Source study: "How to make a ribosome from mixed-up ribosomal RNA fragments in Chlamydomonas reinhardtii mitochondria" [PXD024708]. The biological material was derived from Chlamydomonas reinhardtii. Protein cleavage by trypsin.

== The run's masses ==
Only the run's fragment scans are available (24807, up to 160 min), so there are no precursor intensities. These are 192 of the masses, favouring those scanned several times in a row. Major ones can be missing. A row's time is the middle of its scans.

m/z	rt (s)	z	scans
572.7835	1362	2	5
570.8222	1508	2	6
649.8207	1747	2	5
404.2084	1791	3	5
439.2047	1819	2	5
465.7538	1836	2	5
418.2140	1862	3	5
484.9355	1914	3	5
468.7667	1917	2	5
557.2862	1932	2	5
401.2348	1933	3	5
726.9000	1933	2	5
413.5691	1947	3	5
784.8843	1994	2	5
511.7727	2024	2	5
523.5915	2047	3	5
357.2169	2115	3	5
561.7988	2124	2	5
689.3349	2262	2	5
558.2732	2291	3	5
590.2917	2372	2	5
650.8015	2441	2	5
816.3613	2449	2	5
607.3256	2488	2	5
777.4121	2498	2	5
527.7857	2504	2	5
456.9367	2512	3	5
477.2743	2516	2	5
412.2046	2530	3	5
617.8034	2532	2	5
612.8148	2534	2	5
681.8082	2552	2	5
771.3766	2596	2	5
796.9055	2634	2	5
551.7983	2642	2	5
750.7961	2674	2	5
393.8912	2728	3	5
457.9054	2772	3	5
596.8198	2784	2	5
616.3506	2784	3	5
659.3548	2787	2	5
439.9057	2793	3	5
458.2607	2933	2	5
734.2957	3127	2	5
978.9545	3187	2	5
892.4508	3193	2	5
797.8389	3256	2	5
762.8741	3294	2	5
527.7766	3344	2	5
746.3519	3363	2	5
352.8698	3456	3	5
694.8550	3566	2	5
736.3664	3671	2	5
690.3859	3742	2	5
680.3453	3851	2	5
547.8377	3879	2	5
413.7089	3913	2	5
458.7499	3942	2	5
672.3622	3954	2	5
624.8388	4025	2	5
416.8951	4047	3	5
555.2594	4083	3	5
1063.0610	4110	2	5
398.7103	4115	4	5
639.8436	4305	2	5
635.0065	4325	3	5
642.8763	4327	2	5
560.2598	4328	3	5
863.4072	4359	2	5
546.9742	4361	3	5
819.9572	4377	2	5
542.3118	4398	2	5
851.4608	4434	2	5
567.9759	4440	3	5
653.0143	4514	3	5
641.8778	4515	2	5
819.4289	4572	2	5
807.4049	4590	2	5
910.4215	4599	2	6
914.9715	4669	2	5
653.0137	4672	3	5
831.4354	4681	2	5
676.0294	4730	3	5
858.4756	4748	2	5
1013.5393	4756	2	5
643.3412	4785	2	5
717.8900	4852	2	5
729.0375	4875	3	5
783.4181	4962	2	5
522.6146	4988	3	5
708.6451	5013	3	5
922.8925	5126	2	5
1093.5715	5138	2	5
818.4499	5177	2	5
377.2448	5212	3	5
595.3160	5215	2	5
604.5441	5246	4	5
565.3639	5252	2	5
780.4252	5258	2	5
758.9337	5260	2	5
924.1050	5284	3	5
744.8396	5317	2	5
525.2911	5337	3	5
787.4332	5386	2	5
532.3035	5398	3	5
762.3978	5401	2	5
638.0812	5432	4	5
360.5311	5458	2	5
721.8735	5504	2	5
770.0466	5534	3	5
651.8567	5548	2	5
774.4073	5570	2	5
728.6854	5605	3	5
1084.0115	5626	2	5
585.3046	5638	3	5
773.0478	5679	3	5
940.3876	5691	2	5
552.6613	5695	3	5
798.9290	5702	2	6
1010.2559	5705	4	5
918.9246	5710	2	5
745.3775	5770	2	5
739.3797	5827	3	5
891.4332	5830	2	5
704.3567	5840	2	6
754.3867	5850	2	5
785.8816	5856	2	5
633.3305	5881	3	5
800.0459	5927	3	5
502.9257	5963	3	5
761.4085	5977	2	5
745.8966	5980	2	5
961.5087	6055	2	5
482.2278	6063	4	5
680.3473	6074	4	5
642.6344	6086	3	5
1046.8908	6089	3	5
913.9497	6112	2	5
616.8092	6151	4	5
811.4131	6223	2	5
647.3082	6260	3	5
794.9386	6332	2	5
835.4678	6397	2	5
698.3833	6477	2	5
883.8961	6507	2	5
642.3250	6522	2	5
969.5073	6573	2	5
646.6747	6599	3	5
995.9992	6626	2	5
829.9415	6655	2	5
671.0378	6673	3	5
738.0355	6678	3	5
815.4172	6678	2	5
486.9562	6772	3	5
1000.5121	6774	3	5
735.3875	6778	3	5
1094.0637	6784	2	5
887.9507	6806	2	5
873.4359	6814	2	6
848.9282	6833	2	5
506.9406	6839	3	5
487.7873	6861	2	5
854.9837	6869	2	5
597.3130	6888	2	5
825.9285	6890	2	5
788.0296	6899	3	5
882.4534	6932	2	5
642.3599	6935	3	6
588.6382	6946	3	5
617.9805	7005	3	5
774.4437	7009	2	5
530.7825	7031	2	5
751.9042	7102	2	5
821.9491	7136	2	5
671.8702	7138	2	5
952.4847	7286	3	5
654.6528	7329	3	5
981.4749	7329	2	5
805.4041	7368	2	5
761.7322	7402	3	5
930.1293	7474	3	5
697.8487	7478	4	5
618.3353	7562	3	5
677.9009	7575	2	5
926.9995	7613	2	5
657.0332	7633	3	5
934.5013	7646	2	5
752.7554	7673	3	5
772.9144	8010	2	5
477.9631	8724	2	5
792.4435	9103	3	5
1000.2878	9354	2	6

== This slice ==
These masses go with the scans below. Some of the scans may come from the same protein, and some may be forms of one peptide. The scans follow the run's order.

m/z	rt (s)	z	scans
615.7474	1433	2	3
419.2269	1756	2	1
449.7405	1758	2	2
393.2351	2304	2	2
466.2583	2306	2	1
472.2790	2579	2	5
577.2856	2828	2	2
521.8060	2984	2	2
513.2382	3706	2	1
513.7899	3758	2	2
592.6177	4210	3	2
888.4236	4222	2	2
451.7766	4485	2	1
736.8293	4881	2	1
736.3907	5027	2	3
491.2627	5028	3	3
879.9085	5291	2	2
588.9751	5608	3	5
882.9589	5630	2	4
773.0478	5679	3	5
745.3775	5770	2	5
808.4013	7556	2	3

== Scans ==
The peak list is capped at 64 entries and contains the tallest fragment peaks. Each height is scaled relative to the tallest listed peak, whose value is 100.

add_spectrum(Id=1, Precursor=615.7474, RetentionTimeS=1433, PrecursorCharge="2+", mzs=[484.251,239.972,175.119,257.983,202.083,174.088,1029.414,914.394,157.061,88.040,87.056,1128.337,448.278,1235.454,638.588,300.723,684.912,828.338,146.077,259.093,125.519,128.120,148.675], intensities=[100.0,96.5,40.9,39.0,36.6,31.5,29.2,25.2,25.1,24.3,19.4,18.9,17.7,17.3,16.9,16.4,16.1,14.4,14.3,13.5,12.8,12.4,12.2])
Peak assignments: {"175.119": "y1 +R", "484.251": "y4 +PPD", "914.394": "y8", "1029.414": "y9 +D", "202.083": "b2 +NS", "87.056": "a1", "174.088": "a2", "259.093": "int. EE", "88.040": "immonium D"}
Match: NSDGDEEPPDR (probable)
From: S5 DRBM domain-containing protein (CHLRE_09g407100v5, A0A2K3DFB5)

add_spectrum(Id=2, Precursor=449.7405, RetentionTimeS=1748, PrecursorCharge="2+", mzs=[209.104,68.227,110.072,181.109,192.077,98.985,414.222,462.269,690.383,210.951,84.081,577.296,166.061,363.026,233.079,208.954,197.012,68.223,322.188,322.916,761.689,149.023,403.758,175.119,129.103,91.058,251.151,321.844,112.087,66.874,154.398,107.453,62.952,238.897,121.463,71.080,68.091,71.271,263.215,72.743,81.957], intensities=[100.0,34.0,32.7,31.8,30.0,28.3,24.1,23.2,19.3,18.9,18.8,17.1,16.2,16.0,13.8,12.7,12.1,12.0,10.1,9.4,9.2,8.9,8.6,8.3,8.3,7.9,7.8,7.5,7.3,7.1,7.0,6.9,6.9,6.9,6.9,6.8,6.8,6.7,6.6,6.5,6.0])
Peak assignments: {"175.119": "y1 +R", "462.269": "y4 +SLS", "577.296": "y5 +D", "690.383": "y6 +L", "414.222": "y7 2+ +H", "209.104": "b2 +AH", "322.188": "b3 +L", "181.109": "a2", "251.151": "int. HL", "110.072": "immonium H", "112.087": "immonium R-NH3"}
Match: AHLDSLSR (secure)
From: S5 DRBM domain-containing protein (CHLRE_09g407100v5, A0A2K3DFB5)

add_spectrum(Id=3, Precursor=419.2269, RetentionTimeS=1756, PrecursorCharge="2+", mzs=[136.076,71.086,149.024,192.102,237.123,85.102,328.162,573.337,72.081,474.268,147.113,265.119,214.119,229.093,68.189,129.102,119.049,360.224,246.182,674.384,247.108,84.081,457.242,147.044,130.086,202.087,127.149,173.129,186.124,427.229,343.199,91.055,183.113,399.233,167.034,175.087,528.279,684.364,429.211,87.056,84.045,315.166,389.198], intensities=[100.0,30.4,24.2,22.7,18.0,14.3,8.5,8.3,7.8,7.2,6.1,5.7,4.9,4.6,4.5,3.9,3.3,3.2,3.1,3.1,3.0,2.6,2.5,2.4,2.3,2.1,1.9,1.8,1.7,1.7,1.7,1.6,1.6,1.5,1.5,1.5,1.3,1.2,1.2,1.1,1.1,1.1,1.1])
Peak assignments: {"147.113": "y1 +K", "246.182": "y2 +V", "360.224": "y3 +N", "474.268": "y4 +N", "573.337": "y5 +V", "674.384": "y6 +T", "265.119": "b2 +YT", "129.102": "y1-H2O", "130.086": "y1-NH3", "343.199": "y3-NH3", "457.242": "y4-NH3", "247.108": "b2-H2O", "237.123": "a2", "186.124": "int. VN-CO", "214.119": "int. VN", "229.093": "int. NN", "315.166": "int. TVN", "328.162": "int. VNN", "427.229": "int. VNNV", "429.211": "int. TVNN", "72.081": "immonium V", "84.081": "immonium K-NH3", "87.056": "immonium N", "136.076": "immonium Y"}
Match: YTVNNVK (secure)
From: Uncharacterized protein (CHLRE_06g289550v5, A8J2G4)

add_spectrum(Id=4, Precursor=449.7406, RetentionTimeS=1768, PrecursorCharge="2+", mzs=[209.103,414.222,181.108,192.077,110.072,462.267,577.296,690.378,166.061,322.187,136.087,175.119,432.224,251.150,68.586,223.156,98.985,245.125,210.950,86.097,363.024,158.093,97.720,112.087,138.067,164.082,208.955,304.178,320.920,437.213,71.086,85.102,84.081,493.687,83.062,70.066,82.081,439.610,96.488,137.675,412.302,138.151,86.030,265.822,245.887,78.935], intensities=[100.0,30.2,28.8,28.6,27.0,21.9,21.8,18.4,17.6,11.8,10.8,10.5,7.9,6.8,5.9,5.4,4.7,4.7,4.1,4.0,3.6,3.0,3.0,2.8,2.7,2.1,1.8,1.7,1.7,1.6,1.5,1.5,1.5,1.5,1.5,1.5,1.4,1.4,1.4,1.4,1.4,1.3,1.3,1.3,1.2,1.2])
The same precursor as scan 2 and at about the same time. The peaks in common include scan 2's b2, b3, y1, y4, y5, y6 and y7 2+.
Peak assignments: {"175.119": "y1 +R", "462.267": "y4 +SLS", "577.296": "y5 +D", "690.378": "y6 +L", "414.222": "y7 2+ +H", "209.103": "b2 +AH", "322.187": "b3 +L", "437.213": "b4 +D", "158.093": "y1-NH3", "245.125": "y2-NH3", "304.178": "b3-H2O", "181.108": "a2", "223.156": "int. HL-CO", "251.150": "int. HL", "86.097": "immonium L/I", "110.072": "immonium H", "112.087": "immonium R-NH3"}
Match: AHLDSLSR (secure)
From: S5 DRBM domain-containing protein (CHLRE_09g407100v5, A0A2K3DFB5)

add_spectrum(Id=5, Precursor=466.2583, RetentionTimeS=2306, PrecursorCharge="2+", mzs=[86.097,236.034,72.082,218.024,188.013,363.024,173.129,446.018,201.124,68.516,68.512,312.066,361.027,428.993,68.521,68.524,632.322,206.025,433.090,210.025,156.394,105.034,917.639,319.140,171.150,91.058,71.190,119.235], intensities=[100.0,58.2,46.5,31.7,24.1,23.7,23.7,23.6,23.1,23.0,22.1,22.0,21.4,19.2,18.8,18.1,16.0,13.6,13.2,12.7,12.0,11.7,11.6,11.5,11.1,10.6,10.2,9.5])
Peak assignments: {"632.322": "y6", "201.124": "b2 +SL", "173.129": "a2", "72.082": "immonium V", "86.097": "immonium L/I"}
Match: SLVPETSAK (uncertain)
From: Methionine synthase reductase (CHLRE_16g683550v5, A0A2K3CUX5), if the peptide is right

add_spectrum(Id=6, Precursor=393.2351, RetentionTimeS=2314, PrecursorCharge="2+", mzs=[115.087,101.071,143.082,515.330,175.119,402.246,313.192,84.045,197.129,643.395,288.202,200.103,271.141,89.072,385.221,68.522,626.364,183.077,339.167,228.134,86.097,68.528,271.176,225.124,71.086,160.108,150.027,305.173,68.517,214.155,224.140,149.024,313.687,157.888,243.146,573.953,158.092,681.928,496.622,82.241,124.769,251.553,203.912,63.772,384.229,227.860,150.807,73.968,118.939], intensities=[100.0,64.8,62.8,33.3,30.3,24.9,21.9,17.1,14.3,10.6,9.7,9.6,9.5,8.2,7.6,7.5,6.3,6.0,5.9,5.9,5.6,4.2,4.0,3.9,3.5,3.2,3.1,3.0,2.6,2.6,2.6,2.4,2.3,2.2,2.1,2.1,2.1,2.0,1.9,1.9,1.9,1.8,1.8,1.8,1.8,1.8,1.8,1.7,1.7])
Peak assignments: {"175.119": "y1 +R", "288.202": "y2 +I", "402.246": "y3 +N", "515.330": "y4 +L", "643.395": "y5 +Q", "143.082": "b2 +AA", "271.141": "b3 +Q", "384.229": "b4 +L", "158.092": "y1-NH3", "271.176": "y2-NH3", "385.221": "y3-NH3", "626.364": "y5-NH3", "313.687": "y5-NH3 2+", "115.087": "a2", "243.146": "a3", "200.103": "int. AQ", "228.134": "int. LN", "84.045": "immonium Q-NH3", "86.097": "immonium L/I", "101.071": "immonium Q"}
Match: AAQLNIR (probable)
From: Uncharacterized protein (CHLRE_06g289550v5, A8J2G4)

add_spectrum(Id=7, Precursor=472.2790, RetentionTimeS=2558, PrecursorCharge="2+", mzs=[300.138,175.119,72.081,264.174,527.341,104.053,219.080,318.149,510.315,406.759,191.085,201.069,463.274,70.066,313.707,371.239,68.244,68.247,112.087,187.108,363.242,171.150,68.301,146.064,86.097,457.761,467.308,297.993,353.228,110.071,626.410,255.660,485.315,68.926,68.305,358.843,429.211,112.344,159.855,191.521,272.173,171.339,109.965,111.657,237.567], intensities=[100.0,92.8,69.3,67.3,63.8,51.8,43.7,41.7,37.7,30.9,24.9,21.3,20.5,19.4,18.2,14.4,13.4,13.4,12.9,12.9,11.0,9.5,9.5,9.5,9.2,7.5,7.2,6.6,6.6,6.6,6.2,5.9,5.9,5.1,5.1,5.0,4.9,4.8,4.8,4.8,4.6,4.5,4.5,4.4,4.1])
Peak assignments: {"175.119": "y1 +R", "527.341": "y4 +PVR", "264.174": "y4 2+", "626.410": "y5 +V", "313.707": "y5 2+", "363.242": "y6 2+ +V", "406.759": "y7 2+ +S", "219.080": "b2 +MS", "318.149": "b3 +V", "510.315": "y4-NH3", "255.660": "y4-NH3 2+", "201.069": "b2-H2O", "300.138": "b3-H2O", "191.085": "a2", "463.274": "precursor-H2O 2+", "187.108": "int. SV", "353.228": "int. PVR", "70.066": "immonium P", "72.081": "immonium V", "104.053": "immonium M", "112.087": "immonium R-NH3"}
Match: MSVVPVRR (favoured)
From: Small ribosomal subunit protein uS5 (CHLRE_01g039250v5, A0A2K3E794), if the peptide is right

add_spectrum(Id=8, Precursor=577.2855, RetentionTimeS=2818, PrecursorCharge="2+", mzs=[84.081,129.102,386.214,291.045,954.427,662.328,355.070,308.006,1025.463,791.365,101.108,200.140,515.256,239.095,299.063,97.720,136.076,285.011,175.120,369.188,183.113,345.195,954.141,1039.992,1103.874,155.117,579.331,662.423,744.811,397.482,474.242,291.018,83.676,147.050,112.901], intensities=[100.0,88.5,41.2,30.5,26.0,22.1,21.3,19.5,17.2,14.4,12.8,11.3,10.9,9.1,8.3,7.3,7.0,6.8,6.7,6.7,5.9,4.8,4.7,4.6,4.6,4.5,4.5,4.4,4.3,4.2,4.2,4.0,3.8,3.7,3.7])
Peak assignments: {"175.120": "y1 +R", "386.214": "y4 +PGG", "515.256": "y5 +E", "662.328": "y6 +F", "791.365": "y7 +E", "954.427": "y8 +Y", "1025.463": "y9 +A", "200.140": "b2 +KA", "369.188": "y4-NH3", "183.113": "b2-NH3", "345.195": "b3-H2O", "474.242": "b4-H2O", "101.108": "a1", "84.081": "immonium K-NH3", "136.076": "immonium Y"}
Match: KAYEFEPGGR (secure)
From: S5 DRBM domain-containing protein (CHLRE_09g407100v5, A0A2K3DFB5)

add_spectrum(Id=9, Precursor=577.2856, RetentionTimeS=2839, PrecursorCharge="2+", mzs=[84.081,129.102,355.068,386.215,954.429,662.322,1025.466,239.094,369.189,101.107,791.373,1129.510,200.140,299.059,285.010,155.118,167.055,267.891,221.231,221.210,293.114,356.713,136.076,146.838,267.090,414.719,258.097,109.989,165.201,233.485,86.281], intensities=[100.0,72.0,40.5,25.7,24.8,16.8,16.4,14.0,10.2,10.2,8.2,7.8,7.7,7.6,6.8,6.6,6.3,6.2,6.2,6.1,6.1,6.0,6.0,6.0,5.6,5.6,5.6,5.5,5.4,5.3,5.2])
Same precursor as scan 8 and at about the same time. Recurring here: scan 8's b2, y4, y6, y7, y8 and y9.
Peak assignments: {"386.215": "y4", "662.322": "y6 +FE", "791.373": "y7 +E", "954.429": "y8 +Y", "1025.466": "y9 +A", "200.140": "b2 +KA", "369.189": "y4-NH3", "101.107": "a1", "84.081": "immonium K-NH3", "136.076": "immonium Y"}
Match: KAYEFEPGGR (secure)
From: S5 DRBM domain-containing protein (CHLRE_09g407100v5, A0A2K3DFB5)

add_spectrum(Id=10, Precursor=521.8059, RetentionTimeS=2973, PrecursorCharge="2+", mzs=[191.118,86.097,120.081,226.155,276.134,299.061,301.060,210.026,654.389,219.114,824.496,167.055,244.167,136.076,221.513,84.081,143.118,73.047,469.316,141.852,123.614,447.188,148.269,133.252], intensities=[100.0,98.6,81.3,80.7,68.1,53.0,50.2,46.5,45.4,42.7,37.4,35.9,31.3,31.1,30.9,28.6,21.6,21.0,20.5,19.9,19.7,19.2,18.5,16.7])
Peak assignments: none made
Match: unknown

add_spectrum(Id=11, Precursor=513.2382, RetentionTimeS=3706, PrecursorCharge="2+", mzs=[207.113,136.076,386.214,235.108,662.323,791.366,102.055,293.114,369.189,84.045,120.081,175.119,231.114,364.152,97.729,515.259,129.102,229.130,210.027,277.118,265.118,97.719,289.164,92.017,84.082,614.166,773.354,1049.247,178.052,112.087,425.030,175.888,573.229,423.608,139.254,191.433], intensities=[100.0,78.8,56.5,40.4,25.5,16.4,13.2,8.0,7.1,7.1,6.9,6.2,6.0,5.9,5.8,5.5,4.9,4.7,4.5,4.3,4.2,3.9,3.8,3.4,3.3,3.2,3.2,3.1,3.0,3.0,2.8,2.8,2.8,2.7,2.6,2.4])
Compared with scan 8, the neutral mass is about 128.09 Da lighter. Shared peaks include that scan's y1, y4, y5, y6 and y7.
Peak assignments: {"175.119": "y1 +R", "289.164": "y3 +GG", "386.214": "y4 +P", "515.259": "y5 +E", "662.323": "y6 +F", "791.366": "y7 +E", "235.108": "b2 +AY", "364.152": "b3 +E", "369.189": "y4-NH3", "773.354": "y7-H2O", "207.113": "a2", "265.118": "int. YE-CO", "277.118": "int. EF", "293.114": "int. YE", "84.045": "immonium E-H2O", "102.055": "immonium E", "112.087": "immonium R-NH3", "120.081": "immonium F", "136.076": "immonium Y"}
Match: AYEFEPGGR (secure)
From: S5 DRBM domain-containing protein (CHLRE_09g407100v5, A0A2K3DFB5)

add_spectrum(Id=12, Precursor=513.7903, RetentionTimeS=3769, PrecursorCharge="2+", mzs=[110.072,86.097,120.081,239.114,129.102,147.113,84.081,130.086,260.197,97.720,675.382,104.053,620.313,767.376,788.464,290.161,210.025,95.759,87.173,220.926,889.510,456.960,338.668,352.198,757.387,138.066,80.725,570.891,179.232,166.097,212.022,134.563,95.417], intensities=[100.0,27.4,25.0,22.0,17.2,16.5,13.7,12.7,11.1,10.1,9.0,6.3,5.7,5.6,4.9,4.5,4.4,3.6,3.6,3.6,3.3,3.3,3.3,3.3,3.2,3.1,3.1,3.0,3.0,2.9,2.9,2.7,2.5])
Peak assignments: {"147.113": "y1 +K", "260.197": "y2 +L", "675.382": "y6", "788.464": "y7 +L", "889.510": "y8 +T", "239.114": "b2 +HT", "352.198": "b3 +L", "620.313": "b6 +PNG", "767.376": "b7 +F", "129.102": "y1-H2O", "130.086": "y1-NH3", "84.081": "immonium K-NH3", "86.097": "immonium L/I", "110.072": "immonium H", "120.081": "immonium F"}
Match: HTLPNGFLK (secure)
From: Uncharacterized protein (CHLRE_06g289550v5, A8J2G4)

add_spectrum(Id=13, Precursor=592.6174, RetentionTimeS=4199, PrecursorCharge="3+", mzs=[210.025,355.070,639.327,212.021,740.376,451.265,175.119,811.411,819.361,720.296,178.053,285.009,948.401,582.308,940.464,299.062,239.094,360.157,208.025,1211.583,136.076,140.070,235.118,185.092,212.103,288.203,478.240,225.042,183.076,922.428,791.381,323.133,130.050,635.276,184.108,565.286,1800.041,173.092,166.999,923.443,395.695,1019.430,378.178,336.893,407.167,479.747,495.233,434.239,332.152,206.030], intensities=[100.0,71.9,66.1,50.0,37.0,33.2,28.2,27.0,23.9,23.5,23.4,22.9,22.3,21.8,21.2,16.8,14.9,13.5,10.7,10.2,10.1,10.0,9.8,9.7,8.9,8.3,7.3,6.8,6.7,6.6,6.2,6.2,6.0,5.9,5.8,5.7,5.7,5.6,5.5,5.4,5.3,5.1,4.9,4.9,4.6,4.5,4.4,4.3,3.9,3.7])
Peak assignments: {"175.119": "y1 +R", "288.203": "y2 +I", "451.265": "y3 +Y", "582.308": "y4 +M", "639.327": "y5 +G", "740.376": "y6 +T", "811.411": "y7 +A", "940.464": "y8 +E", "1211.583": "y11 +DGV", "434.239": "y3-NH3", "565.286": "y4-NH3", "212.103": "b2-H2O", "720.296": "b7-NH3", "360.157": "b7-H2O 2+", "819.361": "b8-NH3", "948.401": "b9-NH3", "173.092": "int. AT", "235.118": "int. PH", "407.167": "int. PHDG", "635.276": "int. PHDGVE", "136.076": "immonium Y"}
Match: QTTPHDGVEATGMYIR (secure)
From: S5 DRBM domain-containing protein (CHLRE_09g407100v5, A0A2K3DFB5)

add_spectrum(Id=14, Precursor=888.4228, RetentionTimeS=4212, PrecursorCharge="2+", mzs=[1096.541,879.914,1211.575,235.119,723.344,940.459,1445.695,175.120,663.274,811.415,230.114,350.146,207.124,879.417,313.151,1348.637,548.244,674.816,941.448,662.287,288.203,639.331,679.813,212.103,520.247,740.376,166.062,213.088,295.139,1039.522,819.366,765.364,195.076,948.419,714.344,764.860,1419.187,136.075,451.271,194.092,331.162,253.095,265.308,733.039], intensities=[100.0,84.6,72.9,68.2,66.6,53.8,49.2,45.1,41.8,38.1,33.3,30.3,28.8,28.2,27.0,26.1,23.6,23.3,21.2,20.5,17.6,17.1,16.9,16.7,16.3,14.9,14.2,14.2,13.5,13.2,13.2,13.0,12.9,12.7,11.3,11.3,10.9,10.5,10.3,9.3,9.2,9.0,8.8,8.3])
Same neutral mass as scan 13, in a different charge state and at about the same time. Shared peaks include scan 13's y1, y2, y3, y5, y6, y7, y8 and y11.
Peak assignments: {"175.120": "y1 +R", "288.203": "y2 +I", "451.271": "y3 +Y", "639.331": "y5 +GM", "740.376": "y6 +T", "811.415": "y7 +A", "940.459": "y8 +E", "1039.522": "y9 +V", "1096.541": "y10 +G", "1211.575": "y11 +D", "1348.637": "y12 +H", "674.816": "y12 2+", "1445.695": "y13 +P", "723.344": "y13 2+", "230.114": "b2 +QT", "331.162": "b3 +T", "714.344": "y13-H2O 2+", "764.860": "y14-H2O 2+", "765.364": "y14-NH3 2+", "212.103": "b2-H2O", "213.088": "b2-NH3", "313.151": "b3-H2O", "548.244": "b5-NH3", "662.287": "b6-H2O", "663.274": "b6-NH3", "819.366": "b8-NH3", "948.419": "b9-NH3", "879.417": "precursor-H2O 2+", "879.914": "precursor-NH3 2+", "207.124": "int. PH-CO", "235.119": "int. PH", "253.095": "int. HD", "350.146": "int. PHD", "136.075": "immonium Y"}
Match: QTTPHDGVEATGMYIR (secure)
From: S5 DRBM domain-containing protein (CHLRE_09g407100v5, A0A2K3DFB5)

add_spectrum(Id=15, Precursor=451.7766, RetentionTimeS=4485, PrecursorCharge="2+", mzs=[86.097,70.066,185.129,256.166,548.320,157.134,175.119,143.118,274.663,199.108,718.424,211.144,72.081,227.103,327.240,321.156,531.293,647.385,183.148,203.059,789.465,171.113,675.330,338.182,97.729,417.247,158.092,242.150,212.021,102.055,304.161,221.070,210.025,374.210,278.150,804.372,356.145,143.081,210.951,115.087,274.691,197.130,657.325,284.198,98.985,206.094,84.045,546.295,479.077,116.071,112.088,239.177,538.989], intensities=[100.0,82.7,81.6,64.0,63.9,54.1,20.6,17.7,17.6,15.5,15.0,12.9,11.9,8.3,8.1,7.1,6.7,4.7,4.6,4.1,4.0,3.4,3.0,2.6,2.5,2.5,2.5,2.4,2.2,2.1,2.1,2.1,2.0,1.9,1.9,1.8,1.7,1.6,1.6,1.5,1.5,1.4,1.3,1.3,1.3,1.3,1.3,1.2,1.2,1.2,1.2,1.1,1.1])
Peak assignments: {"175.119": "y1 +R", "338.182": "y2 +Y", "548.320": "y4 +PL", "274.663": "y4 2+", "647.385": "y5 +V", "718.424": "y6 +A", "789.465": "y7 +A", "185.129": "b2 +LA", "256.166": "b3 +A", "158.092": "y1-NH3", "321.156": "y2-NH3", "531.293": "y4-NH3", "157.134": "a2", "115.087": "int. AA-CO", "143.081": "int. AA", "143.118": "int. AV-CO", "171.113": "int. AV", "183.148": "int. PL-CO", "197.130": "int. VP", "211.144": "int. PL", "242.150": "int. AAV", "374.210": "int. PLY", "70.066": "immonium P", "72.081": "immonium V", "86.097": "immonium L/I", "112.088": "immonium R-NH3"}
Match: LAAVPLYR (secure)
From: S5 DRBM domain-containing protein (CHLRE_09g407100v5, A0A2K3DFB5)

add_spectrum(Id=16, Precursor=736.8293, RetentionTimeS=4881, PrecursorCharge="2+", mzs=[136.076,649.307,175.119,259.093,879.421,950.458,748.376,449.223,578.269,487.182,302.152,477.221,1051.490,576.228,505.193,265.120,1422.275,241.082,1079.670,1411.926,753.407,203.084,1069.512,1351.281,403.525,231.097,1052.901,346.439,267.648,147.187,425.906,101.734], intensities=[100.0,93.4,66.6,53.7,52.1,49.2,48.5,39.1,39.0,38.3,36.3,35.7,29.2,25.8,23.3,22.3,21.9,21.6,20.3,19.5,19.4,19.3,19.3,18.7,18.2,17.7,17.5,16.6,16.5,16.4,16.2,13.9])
Peak assignments: {"175.119": "y1 +R", "477.221": "y4 +GNM", "578.269": "y5 +T", "649.307": "y6 +A", "748.376": "y7 +V", "879.421": "y8 +M", "950.458": "y9 +A", "1051.490": "y10 +T", "259.093": "b2 +EE", "241.082": "b2-H2O", "505.193": "b4-H2O", "576.228": "b5-H2O", "231.097": "a2", "203.084": "int. AM", "265.120": "int. YT", "302.152": "int. AMV", "136.076": "immonium Y"}
Match: EEYTAMVATGNMR (secure)
From: S5 DRBM domain-containing protein (CHLRE_09g407100v5, A0A2K3DFB5)

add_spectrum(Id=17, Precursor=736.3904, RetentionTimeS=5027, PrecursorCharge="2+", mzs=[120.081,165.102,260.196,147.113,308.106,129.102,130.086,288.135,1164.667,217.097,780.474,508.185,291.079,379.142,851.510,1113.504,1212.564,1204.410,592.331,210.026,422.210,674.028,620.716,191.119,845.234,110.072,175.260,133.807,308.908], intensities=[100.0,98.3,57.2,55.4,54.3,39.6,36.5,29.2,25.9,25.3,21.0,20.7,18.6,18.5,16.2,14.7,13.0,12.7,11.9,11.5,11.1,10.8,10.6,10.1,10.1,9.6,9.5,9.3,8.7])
Peak assignments: {"147.113": "y1 +K", "260.196": "y2 +L", "780.474": "y7", "851.510": "y8 +A", "1164.667": "y11 +AEI", "308.106": "b2 +FC(cam)", "379.142": "b3 +A", "508.185": "b4 +E", "1113.504": "b10", "1212.564": "b11 +V", "129.102": "y1-H2O", "130.086": "y1-NH3", "110.072": "immonium H", "120.081": "immonium F"}
Match: FC(cam)AEIAHNVAVLK (secure)
From: Uncharacterized protein (CHLRE_06g289550v5, A8J2G4)

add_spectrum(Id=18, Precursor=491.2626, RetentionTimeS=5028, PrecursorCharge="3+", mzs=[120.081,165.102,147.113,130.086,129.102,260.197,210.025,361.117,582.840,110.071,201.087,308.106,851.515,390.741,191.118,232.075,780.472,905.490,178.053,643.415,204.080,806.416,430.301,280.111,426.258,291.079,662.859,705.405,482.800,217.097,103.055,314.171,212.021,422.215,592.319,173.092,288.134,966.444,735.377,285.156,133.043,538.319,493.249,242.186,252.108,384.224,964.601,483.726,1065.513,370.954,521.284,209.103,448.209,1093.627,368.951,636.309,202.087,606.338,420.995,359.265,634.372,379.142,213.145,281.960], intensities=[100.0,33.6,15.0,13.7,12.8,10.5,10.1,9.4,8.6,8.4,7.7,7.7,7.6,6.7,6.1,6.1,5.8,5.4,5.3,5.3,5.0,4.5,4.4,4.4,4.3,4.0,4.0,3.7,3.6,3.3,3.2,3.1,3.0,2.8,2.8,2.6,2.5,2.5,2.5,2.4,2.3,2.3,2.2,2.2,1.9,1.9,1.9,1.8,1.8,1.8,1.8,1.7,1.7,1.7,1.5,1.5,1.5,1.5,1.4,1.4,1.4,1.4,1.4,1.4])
Same neutral mass as scan 17, in a different charge state and at about the same time. The peaks in common include that scan's b2, b3, y1, y2, y7 and y8.
Peak assignments: {"147.113": "y1 +K", "260.197": "y2 +L", "359.265": "y3 +V", "430.301": "y4 +A", "643.415": "y6 +NV", "780.472": "y7 +H", "390.741": "y7 2+", "851.515": "y8 +A", "426.258": "y8 2+", "964.601": "y9 +I", "482.800": "y9 2+", "1093.627": "y10 +E", "582.840": "y11 2+ +A", "662.859": "y12 2+ +C(cam)", "308.106": "b2 +FC(cam)", "379.142": "b3 +A", "129.102": "y1-H2O", "130.086": "y1-NH3", "242.186": "y2-H2O", "538.319": "y10-H2O 2+", "280.111": "a2", "173.092": "int. AE-CO", "201.087": "int. AE", "204.080": "int. C(cam)A-CO", "209.103": "int. AH", "232.075": "int. C(cam)A", "252.108": "int. HN", "285.156": "int. NVA", "314.171": "int. AEI", "361.117": "int. C(cam)AE", "384.224": "int. NVAV", "422.215": "int. AHNV", "110.071": "immonium H", "120.081": "immonium F", "133.043": "immonium C(cam)"}
Match: FC(cam)AEIAHNVAVLK (secure)
From: Uncharacterized protein (CHLRE_06g289550v5, A8J2G4)

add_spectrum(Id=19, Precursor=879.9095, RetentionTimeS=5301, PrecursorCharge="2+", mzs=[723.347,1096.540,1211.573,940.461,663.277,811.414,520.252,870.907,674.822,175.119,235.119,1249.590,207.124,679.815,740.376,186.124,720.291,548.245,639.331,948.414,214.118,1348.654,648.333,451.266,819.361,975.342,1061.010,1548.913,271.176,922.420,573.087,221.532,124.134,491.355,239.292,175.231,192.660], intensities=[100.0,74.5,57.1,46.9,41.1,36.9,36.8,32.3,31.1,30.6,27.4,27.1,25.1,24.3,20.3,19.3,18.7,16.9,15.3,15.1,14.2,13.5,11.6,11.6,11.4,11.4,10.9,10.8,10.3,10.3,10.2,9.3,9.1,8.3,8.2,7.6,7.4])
Compared with scan 13, the neutral mass is about 17.03 Da lighter. Shared peaks include scan 13's y1, y3, y5, y6, y7, y8 and y11.
Peak assignments: {"175.119": "y1 +R", "451.266": "y3 +YI", "639.331": "y5 +GM", "740.376": "y6 +T", "811.414": "y7 +A", "940.461": "y8 +E", "1096.540": "y10 +GV", "1211.573": "y11 +D", "1348.654": "y12 +H", "674.822": "y12 2+", "723.347": "y13 2+ +P", "548.245": "b5", "663.277": "b6 +D", "720.291": "b7 +G", "819.361": "b8 +V", "948.414": "b9 +E", "271.176": "y2-NH3", "520.252": "a5", "870.907": "precursor-H2O 2+", "207.124": "int. PH-CO", "235.119": "int. PH"}
Match: (pyro)-QTTPHDGVEATGMYIR (secure)
From: S5 DRBM domain-containing protein (CHLRE_09g407100v5, A0A2K3DFB5)

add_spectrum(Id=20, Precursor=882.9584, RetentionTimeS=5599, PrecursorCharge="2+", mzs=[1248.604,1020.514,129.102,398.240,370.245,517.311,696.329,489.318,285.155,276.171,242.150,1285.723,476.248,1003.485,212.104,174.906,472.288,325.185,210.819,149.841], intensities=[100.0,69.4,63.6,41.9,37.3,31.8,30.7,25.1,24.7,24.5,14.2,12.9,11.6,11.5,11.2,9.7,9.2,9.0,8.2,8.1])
Peak assignments: {"476.248": "y5", "696.329": "y7 +GY", "1020.514": "y10 +PNI", "1248.604": "y12 +PM", "276.171": "b2 +FK", "517.311": "b5 +GAL", "129.102": "y1-H2O", "1003.485": "y10-NH3", "489.318": "a5", "212.104": "int. PN", "242.150": "int. GAL", "285.155": "int. NIG", "325.185": "int. PNI", "370.245": "int. KGAL"}
Match: FKGALPMPNIGYGSNAK (probable)
From: Uncharacterized protein (CHLRE_06g289550v5, A8J2G4)

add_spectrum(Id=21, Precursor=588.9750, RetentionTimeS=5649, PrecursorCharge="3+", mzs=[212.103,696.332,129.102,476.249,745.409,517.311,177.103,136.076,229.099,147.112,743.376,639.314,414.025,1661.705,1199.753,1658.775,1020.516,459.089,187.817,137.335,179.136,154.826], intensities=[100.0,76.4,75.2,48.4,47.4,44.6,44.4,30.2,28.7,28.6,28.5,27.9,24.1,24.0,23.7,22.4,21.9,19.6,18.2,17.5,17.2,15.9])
Same neutral mass as scan 20, at another charge. The peaks in common include scan 20's b5, y5, y7 and y10.
Peak assignments: {"147.112": "y1 +K", "476.249": "y5", "639.314": "y6 +Y", "696.332": "y7 +G", "1020.516": "y10 +PNI", "517.311": "b5", "745.409": "b7 +PM", "129.102": "y1-H2O", "212.103": "int. PN", "229.099": "int. PM", "136.076": "immonium Y"}
Match: FKGALPMPNIGYGSNAK (probable)
From: Uncharacterized protein (CHLRE_06g289550v5, A8J2G4)

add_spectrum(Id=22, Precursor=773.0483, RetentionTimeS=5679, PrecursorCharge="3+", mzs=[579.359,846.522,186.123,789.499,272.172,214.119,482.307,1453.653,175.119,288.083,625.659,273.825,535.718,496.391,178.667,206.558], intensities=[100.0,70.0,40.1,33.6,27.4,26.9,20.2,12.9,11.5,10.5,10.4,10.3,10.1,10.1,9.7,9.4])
Peak assignments: {"175.119": "y1 +R", "272.172": "y2 +P", "482.307": "y4 +PL", "579.359": "y5 +P", "789.499": "y7 +PL", "846.522": "y8 +G", "214.119": "b2 +NV", "186.123": "a2"}
Match: NVDSGSGGGGAGGGGGGGGGVGPLPPLPR (probable)
From: S5 DRBM domain-containing protein (CHLRE_09g407100v5, A0A2K3DFB5)

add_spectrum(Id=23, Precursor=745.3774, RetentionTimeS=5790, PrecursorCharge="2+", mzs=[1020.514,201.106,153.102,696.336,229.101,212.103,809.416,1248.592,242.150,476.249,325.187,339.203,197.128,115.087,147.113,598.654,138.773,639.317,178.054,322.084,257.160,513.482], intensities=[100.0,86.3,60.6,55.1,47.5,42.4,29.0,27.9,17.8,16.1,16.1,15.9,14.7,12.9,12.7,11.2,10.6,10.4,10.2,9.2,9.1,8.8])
Compared with scan 20, the neutral mass is about 275.16 Da lighter. Recurring here: scan 20's y5, y7 and y10. Shifted by that mass: that scan's b5 to 242.150 (b3 here).
Peak assignments: {"147.113": "y1 +K", "476.249": "y5", "639.317": "y6 +Y", "696.336": "y7 +G", "809.416": "y8 +I", "1020.514": "y10 +PN", "242.150": "b3 +GAL", "339.203": "b4 +P", "201.106": "int. PM-CO", "212.103": "int. PN", "229.101": "int. PM", "325.187": "int. PNI"}
Match: GALPMPNIGYGSNAK (secure)
From: Uncharacterized protein (CHLRE_06g289550v5, A8J2G4)

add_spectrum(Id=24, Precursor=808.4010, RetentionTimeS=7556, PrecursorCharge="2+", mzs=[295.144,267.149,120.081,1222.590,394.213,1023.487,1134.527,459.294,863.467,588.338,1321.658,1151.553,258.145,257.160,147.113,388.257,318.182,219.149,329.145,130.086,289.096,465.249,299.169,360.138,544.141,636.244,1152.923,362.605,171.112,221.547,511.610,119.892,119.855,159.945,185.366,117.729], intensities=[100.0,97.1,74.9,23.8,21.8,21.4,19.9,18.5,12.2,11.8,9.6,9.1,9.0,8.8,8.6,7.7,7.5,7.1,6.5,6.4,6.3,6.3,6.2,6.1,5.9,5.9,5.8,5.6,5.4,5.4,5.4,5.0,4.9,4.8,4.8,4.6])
Peak assignments: {"147.113": "y1 +K", "388.257": "y3 +LQ", "459.294": "y4 +A", "588.338": "y5 +E", "863.467": "y7 +FQ", "1023.487": "y8 +C(cam)", "1151.553": "y9 +Q", "1222.590": "y10 +A", "1321.658": "y11 +V", "295.144": "b2 +FF", "394.213": "b3 +V", "465.249": "b4 +A", "130.086": "y1-NH3", "257.160": "y2-H2O", "258.145": "y2-NH3", "1134.527": "y9-NH3", "267.149": "a2", "171.112": "int. VA", "289.096": "int. QC(cam)", "299.169": "int. VAQ", "318.182": "int. FVA", "329.145": "int. QEA", "120.081": "immonium F"}
Match: FFVAQC(cam)FQEALQK (secure)
From: S5 DRBM domain-containing protein (CHLRE_09g407100v5, A0A2K3DFB5)

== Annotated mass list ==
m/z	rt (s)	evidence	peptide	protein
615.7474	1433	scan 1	NSDGDEEPPDR	S5 DRBM domain-containing protein (A0A2K3DFB5)
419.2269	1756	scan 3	YTVNNVK	Uncharacterized protein (A8J2G4)
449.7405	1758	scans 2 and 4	AHLDSLSR	S5 DRBM domain-containing protein (A0A2K3DFB5)
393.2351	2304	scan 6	AAQLNIR	Uncharacterized protein (A8J2G4)
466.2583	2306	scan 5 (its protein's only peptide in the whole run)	SLVPETSAK (only a guess)	Methionine synthase reductase (A0A2K3CUX5), if the peptide is right (rests on one peptide)
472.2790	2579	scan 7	MSVVPVRR (uncertain)	Small ribosomal subunit protein uS5 (A0A2K3E794), if the peptide is right
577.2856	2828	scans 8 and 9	KAYEFEPGGR	S5 DRBM domain-containing protein (A0A2K3DFB5)
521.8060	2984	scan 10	unlabelled	-
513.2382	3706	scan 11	AYEFEPGGR	S5 DRBM domain-containing protein (A0A2K3DFB5)
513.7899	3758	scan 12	HTLPNGFLK	Uncharacterized protein (A8J2G4)
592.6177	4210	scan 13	QTTPHDGVEATGMYIR	S5 DRBM domain-containing protein (A0A2K3DFB5)
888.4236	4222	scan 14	QTTPHDGVEATGMYIR	S5 DRBM domain-containing protein (A0A2K3DFB5)
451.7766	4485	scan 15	LAAVPLYR	S5 DRBM domain-containing protein (A0A2K3DFB5)
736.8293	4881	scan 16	EEYTAMVATGNMR	S5 DRBM domain-containing protein (A0A2K3DFB5)
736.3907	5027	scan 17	FC(cam)AEIAHNVAVLK	Uncharacterized protein (A8J2G4)
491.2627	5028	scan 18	FC(cam)AEIAHNVAVLK	Uncharacterized protein (A8J2G4)
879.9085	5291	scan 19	(pyro)-QTTPHDGVEATGMYIR	S5 DRBM domain-containing protein (A0A2K3DFB5)
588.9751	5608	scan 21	FKGALPMPNIGYGSNAK	Uncharacterized protein (A8J2G4)
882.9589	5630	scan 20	FKGALPMPNIGYGSNAK	Uncharacterized protein (A8J2G4)
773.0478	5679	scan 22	NVDSGSGGGGAGGGGGGGGGVGPLPPLPR	S5 DRBM domain-containing protein (A0A2K3DFB5)
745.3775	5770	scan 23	GALPMPNIGYGSNAK	Uncharacterized protein (A8J2G4)
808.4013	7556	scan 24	FFVAQC(cam)FQEALQK	S5 DRBM domain-containing protein (A0A2K3DFB5)

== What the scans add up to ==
- Scans 1, 2, 4, 8, 9, 11, 13, 14, 15, 16, 19, 22 and 24: 9 peptides of S5 DRBM domain-containing protein (CHLRE_09g407100v5, A0A2K3DFB5). These scans cover residues 91-101, 103-112, 153-181, 213-225, 245-260 and 318-346 of its 368 residues.
- Scans 3, 6, 12, 17, 18, 20, 21 and 23: 6 peptides of Uncharacterized protein (CHLRE_06g289550v5, A8J2G4). These scans cover residues 47-63, 66-81, 93-105 and 113-119 of its 133 residues.